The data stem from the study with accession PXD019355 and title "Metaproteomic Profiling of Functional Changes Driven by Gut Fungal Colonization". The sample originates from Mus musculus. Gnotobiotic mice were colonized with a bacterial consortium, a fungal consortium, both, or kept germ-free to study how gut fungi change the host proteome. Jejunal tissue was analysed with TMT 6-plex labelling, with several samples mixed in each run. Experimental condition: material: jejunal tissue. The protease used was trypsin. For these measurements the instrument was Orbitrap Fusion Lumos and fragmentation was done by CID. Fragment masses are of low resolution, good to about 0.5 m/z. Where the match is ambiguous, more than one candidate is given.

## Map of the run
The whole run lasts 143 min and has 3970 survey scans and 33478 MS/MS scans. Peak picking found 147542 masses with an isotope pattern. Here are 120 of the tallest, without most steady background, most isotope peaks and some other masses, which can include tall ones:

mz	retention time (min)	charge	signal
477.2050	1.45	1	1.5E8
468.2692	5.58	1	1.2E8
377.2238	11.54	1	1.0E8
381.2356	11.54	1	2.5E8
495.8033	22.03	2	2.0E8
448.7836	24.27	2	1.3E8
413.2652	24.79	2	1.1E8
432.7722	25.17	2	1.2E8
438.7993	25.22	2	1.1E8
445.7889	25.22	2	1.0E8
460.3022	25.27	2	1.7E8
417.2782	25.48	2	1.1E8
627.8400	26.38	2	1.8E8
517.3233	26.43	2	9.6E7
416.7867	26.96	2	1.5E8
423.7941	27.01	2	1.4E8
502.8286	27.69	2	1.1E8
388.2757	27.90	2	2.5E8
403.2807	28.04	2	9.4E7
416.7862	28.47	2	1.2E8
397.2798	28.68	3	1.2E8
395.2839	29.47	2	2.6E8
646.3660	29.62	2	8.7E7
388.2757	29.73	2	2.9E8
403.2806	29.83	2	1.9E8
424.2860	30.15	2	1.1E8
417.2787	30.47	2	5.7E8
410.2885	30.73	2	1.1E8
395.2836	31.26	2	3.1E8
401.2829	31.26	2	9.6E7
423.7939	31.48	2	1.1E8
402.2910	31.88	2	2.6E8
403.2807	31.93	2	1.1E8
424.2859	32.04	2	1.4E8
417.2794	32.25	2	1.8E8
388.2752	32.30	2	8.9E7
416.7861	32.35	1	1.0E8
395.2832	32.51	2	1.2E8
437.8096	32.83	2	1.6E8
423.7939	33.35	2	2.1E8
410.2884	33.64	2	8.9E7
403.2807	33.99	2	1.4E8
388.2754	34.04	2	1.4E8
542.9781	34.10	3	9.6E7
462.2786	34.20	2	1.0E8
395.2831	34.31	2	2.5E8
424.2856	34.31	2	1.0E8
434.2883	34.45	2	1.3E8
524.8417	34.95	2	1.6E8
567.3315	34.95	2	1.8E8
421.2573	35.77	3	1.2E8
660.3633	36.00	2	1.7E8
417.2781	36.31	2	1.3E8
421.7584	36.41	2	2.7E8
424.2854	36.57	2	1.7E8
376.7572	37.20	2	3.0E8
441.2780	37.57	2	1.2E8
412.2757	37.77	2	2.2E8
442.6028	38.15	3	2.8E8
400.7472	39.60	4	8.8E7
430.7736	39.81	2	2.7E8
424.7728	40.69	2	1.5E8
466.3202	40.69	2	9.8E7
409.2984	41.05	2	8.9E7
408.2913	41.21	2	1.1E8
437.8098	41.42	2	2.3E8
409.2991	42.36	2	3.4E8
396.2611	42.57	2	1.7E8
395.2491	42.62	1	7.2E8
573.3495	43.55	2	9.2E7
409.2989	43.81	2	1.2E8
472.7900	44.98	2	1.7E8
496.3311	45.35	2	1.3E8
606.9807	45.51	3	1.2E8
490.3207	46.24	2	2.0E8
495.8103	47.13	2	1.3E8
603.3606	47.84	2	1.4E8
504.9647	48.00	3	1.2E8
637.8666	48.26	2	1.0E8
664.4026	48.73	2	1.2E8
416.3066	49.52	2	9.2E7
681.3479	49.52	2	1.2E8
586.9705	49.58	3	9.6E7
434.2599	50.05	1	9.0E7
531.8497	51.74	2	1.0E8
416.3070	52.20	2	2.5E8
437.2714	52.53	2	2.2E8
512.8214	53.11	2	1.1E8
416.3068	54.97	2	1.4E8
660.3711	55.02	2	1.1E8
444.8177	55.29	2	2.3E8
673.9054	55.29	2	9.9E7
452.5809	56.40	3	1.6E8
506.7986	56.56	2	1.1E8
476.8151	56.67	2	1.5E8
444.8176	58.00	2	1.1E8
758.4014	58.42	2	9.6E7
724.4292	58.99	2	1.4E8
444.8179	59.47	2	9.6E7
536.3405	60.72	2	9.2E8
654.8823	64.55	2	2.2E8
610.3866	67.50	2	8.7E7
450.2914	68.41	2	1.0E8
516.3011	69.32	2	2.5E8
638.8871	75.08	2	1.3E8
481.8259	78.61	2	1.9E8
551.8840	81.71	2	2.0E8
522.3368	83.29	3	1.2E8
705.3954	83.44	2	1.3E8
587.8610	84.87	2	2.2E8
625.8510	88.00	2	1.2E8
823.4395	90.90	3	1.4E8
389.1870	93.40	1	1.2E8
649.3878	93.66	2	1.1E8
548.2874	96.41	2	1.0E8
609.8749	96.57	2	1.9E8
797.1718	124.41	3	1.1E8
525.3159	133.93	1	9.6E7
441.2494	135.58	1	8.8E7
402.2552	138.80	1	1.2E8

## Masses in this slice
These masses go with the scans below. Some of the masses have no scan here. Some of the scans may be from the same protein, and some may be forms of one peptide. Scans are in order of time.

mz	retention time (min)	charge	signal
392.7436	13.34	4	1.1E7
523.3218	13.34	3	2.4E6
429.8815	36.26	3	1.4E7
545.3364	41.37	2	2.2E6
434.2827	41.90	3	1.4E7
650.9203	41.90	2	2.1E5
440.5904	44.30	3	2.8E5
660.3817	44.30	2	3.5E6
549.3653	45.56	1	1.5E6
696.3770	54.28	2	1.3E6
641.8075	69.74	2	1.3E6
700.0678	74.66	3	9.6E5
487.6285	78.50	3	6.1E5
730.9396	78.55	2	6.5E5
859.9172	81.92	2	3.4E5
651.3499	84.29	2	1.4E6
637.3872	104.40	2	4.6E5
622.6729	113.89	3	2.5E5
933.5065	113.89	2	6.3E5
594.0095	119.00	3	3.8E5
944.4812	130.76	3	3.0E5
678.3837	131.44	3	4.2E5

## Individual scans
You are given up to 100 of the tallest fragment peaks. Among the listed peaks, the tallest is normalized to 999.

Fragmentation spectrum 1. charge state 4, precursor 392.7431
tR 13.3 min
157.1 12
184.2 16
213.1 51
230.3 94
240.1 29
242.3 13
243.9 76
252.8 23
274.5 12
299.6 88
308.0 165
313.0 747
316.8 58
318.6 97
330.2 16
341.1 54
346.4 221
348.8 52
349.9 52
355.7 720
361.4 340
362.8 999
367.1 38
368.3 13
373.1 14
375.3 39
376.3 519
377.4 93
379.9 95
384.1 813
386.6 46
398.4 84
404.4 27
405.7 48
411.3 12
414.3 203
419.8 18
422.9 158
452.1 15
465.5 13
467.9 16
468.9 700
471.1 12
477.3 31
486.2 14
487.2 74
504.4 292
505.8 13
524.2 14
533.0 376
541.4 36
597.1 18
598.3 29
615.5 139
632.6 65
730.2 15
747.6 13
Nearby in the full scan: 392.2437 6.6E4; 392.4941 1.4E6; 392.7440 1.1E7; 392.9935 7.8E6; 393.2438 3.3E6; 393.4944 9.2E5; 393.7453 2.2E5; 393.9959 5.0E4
Fragment matches: {"376.3": "y1", "504.4": "y2", "252.8": "y2²⁺", "632.6": "y3", "316.8": "y3²⁺", "422.9": "y5²⁺", "367.1": "b1", "362.8": "b2²⁺", "468.9": "b4²⁺", "313.0": "b4³⁺", "533.0": "b5²⁺", "355.7": "b5³⁺", "398.4": "b6³⁺", "615.5": "y3-NH3", "368.3": "b1 iso1", "377.4": "y1 iso1"}
Match: [TMT6plex]-HK[TMT6plex]PDQQK[TMT6plex] (99%)

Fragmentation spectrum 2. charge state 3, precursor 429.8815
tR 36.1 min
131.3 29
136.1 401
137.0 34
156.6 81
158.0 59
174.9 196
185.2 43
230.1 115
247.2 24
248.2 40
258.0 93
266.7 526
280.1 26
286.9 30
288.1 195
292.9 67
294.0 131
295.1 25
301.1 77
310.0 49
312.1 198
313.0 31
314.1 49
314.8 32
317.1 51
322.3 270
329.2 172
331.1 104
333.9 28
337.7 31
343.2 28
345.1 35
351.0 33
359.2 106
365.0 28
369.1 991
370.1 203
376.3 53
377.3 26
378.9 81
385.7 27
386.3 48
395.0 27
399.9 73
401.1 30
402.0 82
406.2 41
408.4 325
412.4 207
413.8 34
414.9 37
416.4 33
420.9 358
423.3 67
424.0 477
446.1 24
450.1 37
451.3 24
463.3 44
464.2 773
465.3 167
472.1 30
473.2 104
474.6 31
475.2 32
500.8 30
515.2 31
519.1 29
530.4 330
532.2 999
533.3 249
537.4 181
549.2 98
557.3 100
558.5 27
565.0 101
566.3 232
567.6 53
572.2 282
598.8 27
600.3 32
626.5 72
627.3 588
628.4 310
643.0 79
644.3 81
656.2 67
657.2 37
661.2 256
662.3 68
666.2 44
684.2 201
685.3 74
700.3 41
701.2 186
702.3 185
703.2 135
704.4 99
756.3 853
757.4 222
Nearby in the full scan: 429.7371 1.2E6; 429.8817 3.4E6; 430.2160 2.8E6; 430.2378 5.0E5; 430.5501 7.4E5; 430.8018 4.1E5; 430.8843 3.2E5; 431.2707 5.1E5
Fragment matches: nothing assigned
Match: unidentified

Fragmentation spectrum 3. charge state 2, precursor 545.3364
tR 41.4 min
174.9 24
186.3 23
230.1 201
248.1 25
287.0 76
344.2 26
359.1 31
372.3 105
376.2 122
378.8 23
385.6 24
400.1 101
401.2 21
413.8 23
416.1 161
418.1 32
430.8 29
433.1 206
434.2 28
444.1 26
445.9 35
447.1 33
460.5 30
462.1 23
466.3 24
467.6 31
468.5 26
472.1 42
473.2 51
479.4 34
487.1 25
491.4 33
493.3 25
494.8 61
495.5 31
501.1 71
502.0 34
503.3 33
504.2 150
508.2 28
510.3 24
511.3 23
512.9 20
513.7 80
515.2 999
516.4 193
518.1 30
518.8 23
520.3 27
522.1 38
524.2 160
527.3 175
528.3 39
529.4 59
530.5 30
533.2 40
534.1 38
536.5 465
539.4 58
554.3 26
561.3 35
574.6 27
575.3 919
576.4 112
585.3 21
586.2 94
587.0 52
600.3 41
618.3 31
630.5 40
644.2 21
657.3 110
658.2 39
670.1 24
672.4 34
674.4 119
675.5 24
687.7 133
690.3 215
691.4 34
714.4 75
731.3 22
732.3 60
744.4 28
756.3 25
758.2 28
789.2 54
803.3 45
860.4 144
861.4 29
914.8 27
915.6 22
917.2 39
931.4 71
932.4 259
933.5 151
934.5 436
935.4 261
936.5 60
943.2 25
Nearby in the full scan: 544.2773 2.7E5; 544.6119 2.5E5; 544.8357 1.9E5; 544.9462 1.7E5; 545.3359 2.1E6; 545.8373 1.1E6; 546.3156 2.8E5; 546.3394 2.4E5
Fragment matches: {"376.2": "y1", "433.1": "y2", "504.2": "y3", "575.3": "y4", "690.3": "y5", "803.3": "y6", "287.0": "b1", "400.1": "b2", "515.2": "b3", "586.2": "b4", "657.3": "b5", "416.1": "y2-NH3", "372.3": "a2", "536.5": "parent-H2O²⁺", "401.2": "b2 iso1", "434.2": "y2 iso1", "516.4": "b3 iso1", "576.4": "y4 iso1", "658.2": "b5 iso1", "691.4": "y5 iso1"}
Match: [TMT6plex]-GLDAAGK[TMT6plex] (99%)

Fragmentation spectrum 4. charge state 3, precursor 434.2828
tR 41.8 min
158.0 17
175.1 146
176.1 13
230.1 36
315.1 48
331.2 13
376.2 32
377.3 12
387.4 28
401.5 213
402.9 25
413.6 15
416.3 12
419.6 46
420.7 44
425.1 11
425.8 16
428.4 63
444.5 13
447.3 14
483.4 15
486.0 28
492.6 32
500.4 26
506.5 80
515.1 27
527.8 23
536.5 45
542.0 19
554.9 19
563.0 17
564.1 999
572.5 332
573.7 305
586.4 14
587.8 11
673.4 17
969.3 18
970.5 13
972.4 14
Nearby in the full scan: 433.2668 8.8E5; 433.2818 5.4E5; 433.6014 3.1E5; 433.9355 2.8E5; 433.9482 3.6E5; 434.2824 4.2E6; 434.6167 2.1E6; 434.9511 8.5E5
Fragment matches: {"175.1": "y1", "500.4": "y4", "486.0": "y6²⁺", "401.5": "b3²⁺", "506.5": "b5²⁺", "564.1": "b6²⁺", "428.4": "parent-H2O³⁺"}
Match: [TMT6plex]-TIK[TMT6plex]PLDR (99%)

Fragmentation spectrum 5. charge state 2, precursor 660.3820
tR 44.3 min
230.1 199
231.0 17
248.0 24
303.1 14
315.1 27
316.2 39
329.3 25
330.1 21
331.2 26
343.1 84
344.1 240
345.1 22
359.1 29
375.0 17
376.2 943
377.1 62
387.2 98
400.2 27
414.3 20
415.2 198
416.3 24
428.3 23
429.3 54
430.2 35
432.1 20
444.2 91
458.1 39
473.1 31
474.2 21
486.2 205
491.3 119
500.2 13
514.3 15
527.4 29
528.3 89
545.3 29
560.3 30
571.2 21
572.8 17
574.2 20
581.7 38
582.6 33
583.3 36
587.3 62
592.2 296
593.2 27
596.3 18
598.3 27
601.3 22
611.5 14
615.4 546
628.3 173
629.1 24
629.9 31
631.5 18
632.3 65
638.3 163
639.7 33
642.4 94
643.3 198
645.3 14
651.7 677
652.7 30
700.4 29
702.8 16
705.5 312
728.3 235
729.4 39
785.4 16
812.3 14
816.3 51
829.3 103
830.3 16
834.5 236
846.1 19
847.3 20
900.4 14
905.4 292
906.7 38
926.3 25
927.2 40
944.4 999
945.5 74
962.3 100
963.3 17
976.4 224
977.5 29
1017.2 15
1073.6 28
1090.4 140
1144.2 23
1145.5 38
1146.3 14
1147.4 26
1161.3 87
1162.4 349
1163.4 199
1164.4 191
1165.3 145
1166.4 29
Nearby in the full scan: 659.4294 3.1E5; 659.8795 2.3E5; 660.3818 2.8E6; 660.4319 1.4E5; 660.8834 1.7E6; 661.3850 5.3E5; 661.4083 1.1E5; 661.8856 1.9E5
Fragment matches: {"376.2": "y1", "491.3": "y2", "592.2": "y3", "705.5": "y4", "834.5": "y5", "905.4": "y6", "976.4": "y7", "344.1": "b1", "415.2": "b2", "486.2": "b3", "615.4": "b4", "728.3": "b5", "829.3": "b6", "944.4": "b7", "359.1": "y1-NH3", "473.1": "y2-H2O", "816.3": "y5-H2O", "444.2": "y6-H2O²⁺", "598.3": "b4-NH3", "316.2": "a1", "387.2": "a2", "458.1": "a3", "700.4": "a5", "651.7": "parent-H2O²⁺", "377.1": "y1 iso1", "416.3": "b2 iso1", "593.2": "y3 iso1", "729.4": "b5 iso1", "830.3": "b6 iso1", "945.5": "b7 iso1", "977.5": "y7 iso1"}
Match: [TMT6plex]-NAAEITDK[TMT6plex] (99%)

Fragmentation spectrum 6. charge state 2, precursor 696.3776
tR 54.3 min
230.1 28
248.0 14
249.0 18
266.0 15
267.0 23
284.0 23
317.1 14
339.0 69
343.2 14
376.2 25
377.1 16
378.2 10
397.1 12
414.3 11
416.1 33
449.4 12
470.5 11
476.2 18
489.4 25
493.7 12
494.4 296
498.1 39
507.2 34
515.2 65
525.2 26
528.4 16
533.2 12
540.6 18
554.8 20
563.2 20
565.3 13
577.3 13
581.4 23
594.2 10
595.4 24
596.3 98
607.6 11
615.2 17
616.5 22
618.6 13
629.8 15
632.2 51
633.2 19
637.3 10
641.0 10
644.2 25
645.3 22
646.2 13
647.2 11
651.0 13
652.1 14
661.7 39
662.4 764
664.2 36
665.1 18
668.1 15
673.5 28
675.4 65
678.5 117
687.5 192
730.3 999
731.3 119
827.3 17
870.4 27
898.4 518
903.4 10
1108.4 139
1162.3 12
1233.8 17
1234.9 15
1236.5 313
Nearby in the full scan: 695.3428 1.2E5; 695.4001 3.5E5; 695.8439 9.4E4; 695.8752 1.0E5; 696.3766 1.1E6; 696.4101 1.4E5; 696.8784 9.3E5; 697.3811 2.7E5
Fragment matches: {"284.0": "y2", "494.4": "y4", "662.4": "y6", "525.2": "y10²⁺", "730.3": "b5", "898.4": "b7", "1108.4": "b9", "1236.5": "b10", "267.0": "y2-NH3", "644.2": "y6-H2O", "870.4": "a7", "687.5": "parent-H2O²⁺", "731.3": "b5 iso1"}
Match: [TMT6plex]-LGQSDPAPLQH (99%)

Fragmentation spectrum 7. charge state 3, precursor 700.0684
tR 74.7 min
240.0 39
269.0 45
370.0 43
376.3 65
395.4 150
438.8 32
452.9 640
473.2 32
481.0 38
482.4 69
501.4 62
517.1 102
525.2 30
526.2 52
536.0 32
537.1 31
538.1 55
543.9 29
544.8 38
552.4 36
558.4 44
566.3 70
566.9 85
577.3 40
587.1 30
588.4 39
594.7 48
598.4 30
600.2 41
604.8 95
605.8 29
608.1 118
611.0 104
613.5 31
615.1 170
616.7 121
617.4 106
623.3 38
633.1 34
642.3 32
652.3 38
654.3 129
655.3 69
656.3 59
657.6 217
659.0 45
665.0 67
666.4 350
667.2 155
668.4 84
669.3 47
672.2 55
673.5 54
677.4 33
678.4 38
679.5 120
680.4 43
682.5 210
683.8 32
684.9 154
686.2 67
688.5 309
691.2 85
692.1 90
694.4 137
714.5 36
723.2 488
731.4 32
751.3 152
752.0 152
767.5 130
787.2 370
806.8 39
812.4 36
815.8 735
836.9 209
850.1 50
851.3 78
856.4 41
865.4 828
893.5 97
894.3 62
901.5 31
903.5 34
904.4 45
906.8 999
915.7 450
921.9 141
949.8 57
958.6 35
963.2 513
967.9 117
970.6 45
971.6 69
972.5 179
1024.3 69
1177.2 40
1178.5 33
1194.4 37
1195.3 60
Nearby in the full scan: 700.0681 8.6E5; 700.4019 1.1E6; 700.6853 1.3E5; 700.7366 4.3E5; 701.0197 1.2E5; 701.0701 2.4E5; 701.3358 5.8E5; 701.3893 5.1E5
Fragment matches: {"269.0": "y2", "526.2": "y5", "654.3": "y7", "767.5": "y8", "395.4": "b3²⁺", "904.4": "b4", "452.9": "b4²⁺", "517.1": "b5²⁺", "666.4": "b8²⁺", "723.2": "b9²⁺", "751.3": "b10²⁺", "787.2": "b11²⁺", "815.8": "b12²⁺", "865.4": "b13²⁺", "915.7": "b14²⁺", "972.5": "b15²⁺", "906.8": "b14-H2O²⁺", "963.2": "b15-H2O²⁺", "657.6": "b8-H2O²⁺ or b2-NH3", "694.4": "parent-H2O³⁺"}
Match: [TMT6plex]-SK[TMT6plex]DDQVTVIGAGVTLH (99%)

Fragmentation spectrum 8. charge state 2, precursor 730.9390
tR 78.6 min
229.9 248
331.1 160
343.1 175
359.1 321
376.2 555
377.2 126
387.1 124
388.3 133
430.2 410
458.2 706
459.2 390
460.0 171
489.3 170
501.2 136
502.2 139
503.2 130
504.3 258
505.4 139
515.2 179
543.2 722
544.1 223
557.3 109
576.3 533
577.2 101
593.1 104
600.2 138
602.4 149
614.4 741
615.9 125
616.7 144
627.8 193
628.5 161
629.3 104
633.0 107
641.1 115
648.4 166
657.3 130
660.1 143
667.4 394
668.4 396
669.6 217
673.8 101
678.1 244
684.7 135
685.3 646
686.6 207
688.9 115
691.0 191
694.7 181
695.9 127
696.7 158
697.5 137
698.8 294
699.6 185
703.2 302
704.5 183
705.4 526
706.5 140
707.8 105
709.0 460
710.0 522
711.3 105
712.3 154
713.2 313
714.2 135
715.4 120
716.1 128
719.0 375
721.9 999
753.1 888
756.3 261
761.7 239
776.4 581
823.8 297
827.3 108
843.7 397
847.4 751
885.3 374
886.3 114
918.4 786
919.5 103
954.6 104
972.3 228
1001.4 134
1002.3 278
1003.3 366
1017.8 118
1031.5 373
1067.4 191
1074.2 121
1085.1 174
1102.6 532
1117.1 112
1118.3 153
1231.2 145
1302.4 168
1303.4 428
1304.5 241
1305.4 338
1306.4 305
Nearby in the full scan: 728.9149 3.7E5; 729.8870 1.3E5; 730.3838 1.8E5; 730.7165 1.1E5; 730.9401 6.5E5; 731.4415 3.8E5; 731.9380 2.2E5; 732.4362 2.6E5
Fragment matches: {"376.2": "y1", "489.3": "y2", "576.3": "y3", "705.4": "y4", "776.4": "y5", "847.4": "y6", "918.4": "y7", "1031.5": "y8", "1102.6": "y9", "359.1": "b1", "430.2": "b2", "543.2": "b3", "614.4": "b4", "685.3": "b5", "756.3": "b6", "885.3": "b7", "667.4": "b5-H2O", "331.1": "a1", "515.2": "a3", "721.9": "parent-H2O²⁺", "377.2": "y1 iso1", "544.1": "b3 iso1", "577.2": "y3 iso1", "706.5": "y4 iso1", "886.3": "b7 iso1", "919.5": "y7 iso1"}
Match: [TMT6plex]-EALAAAESLK[TMT6plex] (99%)

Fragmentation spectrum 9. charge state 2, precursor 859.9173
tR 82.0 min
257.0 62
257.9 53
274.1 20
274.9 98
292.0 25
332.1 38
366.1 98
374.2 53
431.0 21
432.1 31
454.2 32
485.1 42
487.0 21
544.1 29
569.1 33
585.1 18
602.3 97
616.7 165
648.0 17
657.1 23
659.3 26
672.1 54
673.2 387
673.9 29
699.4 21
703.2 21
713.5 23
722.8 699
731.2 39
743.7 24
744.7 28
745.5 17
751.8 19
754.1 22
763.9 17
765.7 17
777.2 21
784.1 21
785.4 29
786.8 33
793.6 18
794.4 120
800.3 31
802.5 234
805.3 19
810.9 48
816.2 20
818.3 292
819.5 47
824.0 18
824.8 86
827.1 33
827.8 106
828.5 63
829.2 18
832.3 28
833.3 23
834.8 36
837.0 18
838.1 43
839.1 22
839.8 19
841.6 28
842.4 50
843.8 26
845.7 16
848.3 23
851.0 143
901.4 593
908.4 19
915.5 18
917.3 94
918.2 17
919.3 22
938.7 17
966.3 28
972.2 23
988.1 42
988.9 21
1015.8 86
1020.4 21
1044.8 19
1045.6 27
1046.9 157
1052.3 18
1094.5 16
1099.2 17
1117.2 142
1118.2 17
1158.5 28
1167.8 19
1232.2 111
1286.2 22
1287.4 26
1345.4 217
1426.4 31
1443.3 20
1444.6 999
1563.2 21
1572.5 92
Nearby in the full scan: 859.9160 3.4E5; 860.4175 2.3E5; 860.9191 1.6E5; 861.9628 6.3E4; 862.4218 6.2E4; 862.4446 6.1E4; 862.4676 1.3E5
Fragment matches: {"274.9": "y2", "374.2": "y3", "487.0": "y4", "602.3": "y5", "731.2": "y6", "818.3": "y7", "917.3": "y8", "703.2": "b4", "802.5": "b5", "901.4": "b6", "1117.2": "b8", "1232.2": "b9", "1345.4": "b10", "1444.6": "b11", "1572.5": "b12", "257.0": "y2-H2O", "800.3": "y7-H2O", "785.4": "b5-NH3", "851.0": "parent-H2O²⁺", "918.2": "y8 iso1", "1118.2": "b8 iso1"}
Match: [TMT6plex]-ENDDVVSEDLVQQ (99%)

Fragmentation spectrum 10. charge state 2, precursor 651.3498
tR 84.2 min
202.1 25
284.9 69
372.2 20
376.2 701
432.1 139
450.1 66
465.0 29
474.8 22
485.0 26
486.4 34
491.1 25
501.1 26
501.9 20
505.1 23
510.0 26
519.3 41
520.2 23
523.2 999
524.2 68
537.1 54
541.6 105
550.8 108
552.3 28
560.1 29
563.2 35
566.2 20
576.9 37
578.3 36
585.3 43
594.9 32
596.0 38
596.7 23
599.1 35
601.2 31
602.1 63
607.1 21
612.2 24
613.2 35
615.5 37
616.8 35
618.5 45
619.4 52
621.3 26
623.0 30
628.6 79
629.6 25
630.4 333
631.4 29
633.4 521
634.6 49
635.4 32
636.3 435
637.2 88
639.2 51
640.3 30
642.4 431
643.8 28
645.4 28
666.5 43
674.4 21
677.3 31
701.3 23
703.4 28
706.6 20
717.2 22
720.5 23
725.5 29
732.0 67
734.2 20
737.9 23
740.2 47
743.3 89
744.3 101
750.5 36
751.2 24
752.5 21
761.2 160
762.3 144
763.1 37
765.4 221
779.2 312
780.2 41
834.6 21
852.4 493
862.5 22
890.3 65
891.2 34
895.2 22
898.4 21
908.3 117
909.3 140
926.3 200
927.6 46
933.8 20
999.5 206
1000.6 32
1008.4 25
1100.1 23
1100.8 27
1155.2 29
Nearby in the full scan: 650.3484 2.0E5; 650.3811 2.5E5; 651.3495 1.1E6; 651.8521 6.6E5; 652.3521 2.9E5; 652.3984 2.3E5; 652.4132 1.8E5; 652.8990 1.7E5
Fragment matches: {"376.2": "y1", "523.2": "y2", "636.3": "y3", "765.4": "y4", "852.4": "y5", "999.5": "y6", "550.8": "y7²⁺", "202.1": "b2", "450.1": "b4", "537.1": "b5", "779.2": "b7", "926.3": "b8", "541.6": "y7-H2O²⁺", "284.9": "b3-H2O", "432.1": "b4-H2O", "761.2": "b7-H2O", "908.3": "b8-H2O", "909.3": "b8-NH3", "642.4": "parent-H2O²⁺", "524.2": "y2 iso1", "637.2": "y3 iso1", "780.2": "b7 iso1", "1000.6": "y6 iso1"}
Match: NSTFSELFK[TMT6plex] (99%)

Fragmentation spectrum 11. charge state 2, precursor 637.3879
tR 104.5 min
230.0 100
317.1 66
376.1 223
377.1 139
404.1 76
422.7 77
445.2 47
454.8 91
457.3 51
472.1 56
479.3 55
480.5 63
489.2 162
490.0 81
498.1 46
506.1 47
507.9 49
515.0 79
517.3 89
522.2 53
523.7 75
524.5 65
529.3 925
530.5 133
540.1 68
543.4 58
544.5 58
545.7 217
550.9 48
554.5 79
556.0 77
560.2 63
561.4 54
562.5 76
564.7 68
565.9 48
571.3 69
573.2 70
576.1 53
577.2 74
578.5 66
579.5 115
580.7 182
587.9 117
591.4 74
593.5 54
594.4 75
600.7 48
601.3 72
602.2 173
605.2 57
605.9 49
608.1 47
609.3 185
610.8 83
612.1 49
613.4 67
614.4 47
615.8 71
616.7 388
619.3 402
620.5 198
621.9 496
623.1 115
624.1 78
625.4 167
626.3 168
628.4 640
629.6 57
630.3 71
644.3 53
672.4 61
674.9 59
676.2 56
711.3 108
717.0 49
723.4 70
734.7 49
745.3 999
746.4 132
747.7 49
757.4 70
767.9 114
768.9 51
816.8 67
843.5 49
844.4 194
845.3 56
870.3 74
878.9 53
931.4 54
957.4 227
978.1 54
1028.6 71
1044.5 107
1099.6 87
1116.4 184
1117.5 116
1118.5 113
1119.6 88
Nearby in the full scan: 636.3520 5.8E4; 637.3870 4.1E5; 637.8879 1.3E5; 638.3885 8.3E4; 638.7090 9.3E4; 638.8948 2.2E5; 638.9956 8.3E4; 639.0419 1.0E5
Fragment matches: {"529.3": "y5", "644.3": "y6", "757.4": "y7", "404.1": "b2", "517.3": "b3", "630.3": "b4", "745.3": "b5", "844.4": "b6", "1028.6": "b8", "1099.6": "b9", "626.3": "y6-H2O", "376.1": "a2", "489.2": "a3", "957.4": "y9 or b7", "628.4": "parent-H2O²⁺", "746.4": "b5 iso1", "845.3": "b6 iso1"}
Match: [TMT6plex]-SSLLDVLAAR (95%)

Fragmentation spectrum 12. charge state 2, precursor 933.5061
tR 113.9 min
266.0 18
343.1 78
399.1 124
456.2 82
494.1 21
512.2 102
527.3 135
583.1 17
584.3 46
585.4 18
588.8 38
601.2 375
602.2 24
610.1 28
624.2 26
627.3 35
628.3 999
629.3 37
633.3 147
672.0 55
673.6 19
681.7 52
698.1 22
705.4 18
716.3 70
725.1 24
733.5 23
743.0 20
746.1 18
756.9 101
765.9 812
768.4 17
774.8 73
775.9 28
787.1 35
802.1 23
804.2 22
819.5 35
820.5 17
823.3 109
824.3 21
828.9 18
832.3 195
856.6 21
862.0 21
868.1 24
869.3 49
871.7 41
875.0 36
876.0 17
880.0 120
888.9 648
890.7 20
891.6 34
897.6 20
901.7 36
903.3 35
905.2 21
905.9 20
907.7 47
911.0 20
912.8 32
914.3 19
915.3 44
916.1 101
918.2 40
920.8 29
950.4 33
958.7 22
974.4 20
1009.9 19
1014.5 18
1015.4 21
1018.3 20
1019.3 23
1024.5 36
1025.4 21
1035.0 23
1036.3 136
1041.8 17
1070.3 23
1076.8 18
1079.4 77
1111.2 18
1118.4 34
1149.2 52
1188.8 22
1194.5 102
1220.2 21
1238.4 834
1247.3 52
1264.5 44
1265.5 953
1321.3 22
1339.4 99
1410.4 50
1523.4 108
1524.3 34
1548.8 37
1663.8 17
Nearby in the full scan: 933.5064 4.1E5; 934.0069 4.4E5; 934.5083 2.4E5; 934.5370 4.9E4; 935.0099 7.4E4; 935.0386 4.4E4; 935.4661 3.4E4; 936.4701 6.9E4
Fragment matches: {"601.2": "y6", "787.1": "y8", "916.1": "y9", "1238.4": "y12", "1339.4": "y13", "1523.4": "y15", "343.1": "b1", "456.2": "b2", "527.3": "b3", "628.3": "b4", "950.4": "b7", "1079.4": "b8", "1194.5": "b9", "1265.5": "b10", "1548.8": "b13", "399.1": "y4-H2O", "610.1": "b4-H2O", "804.2": "b6-H2O", "602.2": "y6 iso1", "629.3": "b4 iso1", "1524.3": "y15 iso1"}
Match: [TMT6plex]-ILATPPQEDAPSVDIA (99%)

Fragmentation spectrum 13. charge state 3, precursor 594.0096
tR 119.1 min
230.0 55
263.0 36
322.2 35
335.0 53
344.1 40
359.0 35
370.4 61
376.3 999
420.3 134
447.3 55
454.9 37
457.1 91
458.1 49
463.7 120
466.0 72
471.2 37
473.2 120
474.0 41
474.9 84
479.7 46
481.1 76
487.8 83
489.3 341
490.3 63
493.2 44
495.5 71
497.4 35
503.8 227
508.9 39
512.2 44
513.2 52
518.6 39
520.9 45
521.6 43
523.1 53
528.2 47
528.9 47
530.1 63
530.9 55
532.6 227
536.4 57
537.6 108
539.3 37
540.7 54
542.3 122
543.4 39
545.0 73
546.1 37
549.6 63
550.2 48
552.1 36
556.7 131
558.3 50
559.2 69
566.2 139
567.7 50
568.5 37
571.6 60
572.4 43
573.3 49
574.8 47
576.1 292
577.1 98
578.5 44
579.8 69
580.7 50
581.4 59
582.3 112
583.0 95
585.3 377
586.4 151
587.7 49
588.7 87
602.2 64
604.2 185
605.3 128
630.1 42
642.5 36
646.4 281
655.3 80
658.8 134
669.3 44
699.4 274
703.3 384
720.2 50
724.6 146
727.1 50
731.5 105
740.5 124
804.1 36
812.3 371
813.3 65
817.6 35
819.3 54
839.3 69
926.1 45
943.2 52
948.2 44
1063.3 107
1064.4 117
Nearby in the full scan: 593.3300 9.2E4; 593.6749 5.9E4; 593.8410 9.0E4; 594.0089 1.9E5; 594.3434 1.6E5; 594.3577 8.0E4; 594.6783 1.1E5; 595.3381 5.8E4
Fragment matches: {"376.3": "y1", "489.3": "y2", "604.2": "y3", "740.5": "y10²⁺", "819.3": "b5", "474.9": "b6²⁺", "532.6": "b7²⁺", "646.4": "b9²⁺", "703.3": "b10²⁺", "699.4": "y4-H2O", "731.5": "y10-H2O²⁺", "490.3": "y2 iso1"}
Match: [TMT6plex]-ALEYLEDIDLK[TMT6plex] (99%)

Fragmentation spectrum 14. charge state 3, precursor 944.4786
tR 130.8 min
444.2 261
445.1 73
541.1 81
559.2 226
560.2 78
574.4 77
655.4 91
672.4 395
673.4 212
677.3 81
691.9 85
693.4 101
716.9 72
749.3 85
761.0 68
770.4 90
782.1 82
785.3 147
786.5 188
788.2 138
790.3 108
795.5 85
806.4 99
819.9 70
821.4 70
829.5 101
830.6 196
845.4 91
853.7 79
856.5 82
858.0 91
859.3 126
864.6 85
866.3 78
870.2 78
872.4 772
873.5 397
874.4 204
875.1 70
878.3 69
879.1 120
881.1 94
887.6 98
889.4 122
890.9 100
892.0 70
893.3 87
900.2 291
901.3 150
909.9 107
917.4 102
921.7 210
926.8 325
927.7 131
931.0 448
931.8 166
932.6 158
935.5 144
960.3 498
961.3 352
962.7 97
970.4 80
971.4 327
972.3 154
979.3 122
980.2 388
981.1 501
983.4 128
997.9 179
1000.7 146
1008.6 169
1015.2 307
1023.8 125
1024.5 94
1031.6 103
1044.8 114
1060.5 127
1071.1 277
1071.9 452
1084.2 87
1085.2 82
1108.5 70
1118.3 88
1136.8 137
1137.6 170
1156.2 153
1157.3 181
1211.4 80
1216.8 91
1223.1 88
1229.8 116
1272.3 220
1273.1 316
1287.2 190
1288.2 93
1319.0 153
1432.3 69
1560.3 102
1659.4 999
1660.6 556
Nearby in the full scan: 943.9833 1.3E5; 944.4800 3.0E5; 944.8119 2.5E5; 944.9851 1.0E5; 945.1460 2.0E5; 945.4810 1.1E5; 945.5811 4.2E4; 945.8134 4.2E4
Fragment matches: {"444.2": "y4", "559.2": "y5", "672.4": "y6", "785.3": "y7", "872.4": "y8", "971.4": "y9", "889.4": "b6", "960.3": "b7", "931.0": "b15²⁺", "980.2": "b16²⁺", "1023.8": "b17²⁺", "1136.8": "b19²⁺", "1223.1": "b21²⁺", "1273.1": "b22²⁺", "541.1": "y5-H2O", "445.1": "y4 iso1", "560.2": "y5 iso1", "673.4": "y6 iso1", "873.5": "y8 iso1", "961.3": "b7 iso1", "972.3": "y9 iso1"}
Match: [TMT6plex]-EEGSEQAPVMSEDELVSIIDGVLR (99%)

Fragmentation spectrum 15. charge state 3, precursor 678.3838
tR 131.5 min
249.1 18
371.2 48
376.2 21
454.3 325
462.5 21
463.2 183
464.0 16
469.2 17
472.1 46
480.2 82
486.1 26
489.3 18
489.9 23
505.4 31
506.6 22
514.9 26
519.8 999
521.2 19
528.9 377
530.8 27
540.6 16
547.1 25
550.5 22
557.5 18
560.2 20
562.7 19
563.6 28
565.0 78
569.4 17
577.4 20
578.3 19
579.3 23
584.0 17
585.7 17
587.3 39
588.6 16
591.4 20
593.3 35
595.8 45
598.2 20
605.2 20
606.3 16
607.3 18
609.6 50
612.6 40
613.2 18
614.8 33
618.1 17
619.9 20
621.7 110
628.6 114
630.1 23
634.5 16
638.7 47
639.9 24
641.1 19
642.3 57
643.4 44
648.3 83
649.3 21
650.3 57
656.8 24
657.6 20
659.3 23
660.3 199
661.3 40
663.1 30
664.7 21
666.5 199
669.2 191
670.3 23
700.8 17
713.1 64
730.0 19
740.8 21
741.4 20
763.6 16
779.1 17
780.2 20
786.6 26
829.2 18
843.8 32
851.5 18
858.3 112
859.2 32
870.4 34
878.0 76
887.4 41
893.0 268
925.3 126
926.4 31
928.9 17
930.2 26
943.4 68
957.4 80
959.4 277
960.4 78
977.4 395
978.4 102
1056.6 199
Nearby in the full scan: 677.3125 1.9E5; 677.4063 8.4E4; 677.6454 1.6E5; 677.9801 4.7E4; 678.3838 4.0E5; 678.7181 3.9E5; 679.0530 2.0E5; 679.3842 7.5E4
Fragment matches: {"977.4": "y9", "642.3": "b4", "943.4": "b7", "1056.6": "b8", "528.9": "b8²⁺", "893.0": "b15²⁺", "957.4": "b16²⁺", "648.3": "y6-H2O", "959.4": "y9-H2O", "519.8": "b8-H2O²⁺", "960.4": "y9-H2O iso1", "978.4": "y9 iso1"}
Match: [TMT6plex]-LGEIVTTIPTIGFNVET (99%)

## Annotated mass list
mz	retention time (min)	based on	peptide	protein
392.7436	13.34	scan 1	[TMT6plex]-HK[TMT6plex]PDQQK[TMT6plex]	Tkt
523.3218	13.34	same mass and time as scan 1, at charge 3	[TMT6plex]-HK[TMT6plex]PDQQK[TMT6plex]	Tkt
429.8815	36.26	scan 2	unassigned	-
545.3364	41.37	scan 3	[TMT6plex]-GLDAAGK[TMT6plex]	Arf1 (or a close relative)
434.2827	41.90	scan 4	[TMT6plex]-TIK[TMT6plex]PLDR	Tkt (or a close relative)
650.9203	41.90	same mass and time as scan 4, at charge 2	[TMT6plex]-TIK[TMT6plex]PLDR	Tkt (or a close relative)
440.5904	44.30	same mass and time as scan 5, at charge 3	[TMT6plex]-NAAEITDK[TMT6plex]	Arf1 (or a close relative)
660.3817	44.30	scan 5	[TMT6plex]-NAAEITDK[TMT6plex]	Arf1 (or a close relative)
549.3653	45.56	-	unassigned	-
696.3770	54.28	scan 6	[TMT6plex]-LGQSDPAPLQH	Tkt
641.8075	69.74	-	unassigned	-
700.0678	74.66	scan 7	[TMT6plex]-SK[TMT6plex]DDQVTVIGAGVTLH	Tkt
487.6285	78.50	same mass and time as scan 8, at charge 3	[TMT6plex]-EALAAAESLK[TMT6plex]	Tkt
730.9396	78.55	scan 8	[TMT6plex]-EALAAAESLK[TMT6plex]	Tkt
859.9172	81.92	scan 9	[TMT6plex]-ENDDVVSEDLVQQ	Anxa6
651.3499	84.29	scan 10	NSTFSELFK[TMT6plex]	Tkt
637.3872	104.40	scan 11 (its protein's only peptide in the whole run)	[TMT6plex]-SSLLDVLAAR	Abcg2 (rests on one peptide)
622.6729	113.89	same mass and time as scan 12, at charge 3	[TMT6plex]-ILATPPQEDAPSVDIA	Tkt
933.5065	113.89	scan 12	[TMT6plex]-ILATPPQEDAPSVDIA	Tkt
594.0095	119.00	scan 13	[TMT6plex]-ALEYLEDIDLK[TMT6plex]	Prxl2a
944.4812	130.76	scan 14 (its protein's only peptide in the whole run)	[TMT6plex]-EEGSEQAPVMSEDELVSIIDGVLR	Mcfd2 (rests on one peptide)
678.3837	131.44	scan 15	[TMT6plex]-LGEIVTTIPTIGFNVET	Arf1 (or a close relative)

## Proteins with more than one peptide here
- Scans 1, 4, 6, 7, 8, 10 and 12: 7 peptides of Transketolase (Tkt, P40142). These scans cover residues 5-11, 187-197, 284-299, 344-352, 498-523 and 536-542 of its 623 residues. 1 of the peptides could also come from a close relative.
- Scans 3, 5 and 15: 3 peptides of ADP-ribosylation factor 1 (Arf1, P84078). These scans cover residues 24-30, 39-55 and 135-142 of its 181 residues. Each could also come from a close relative.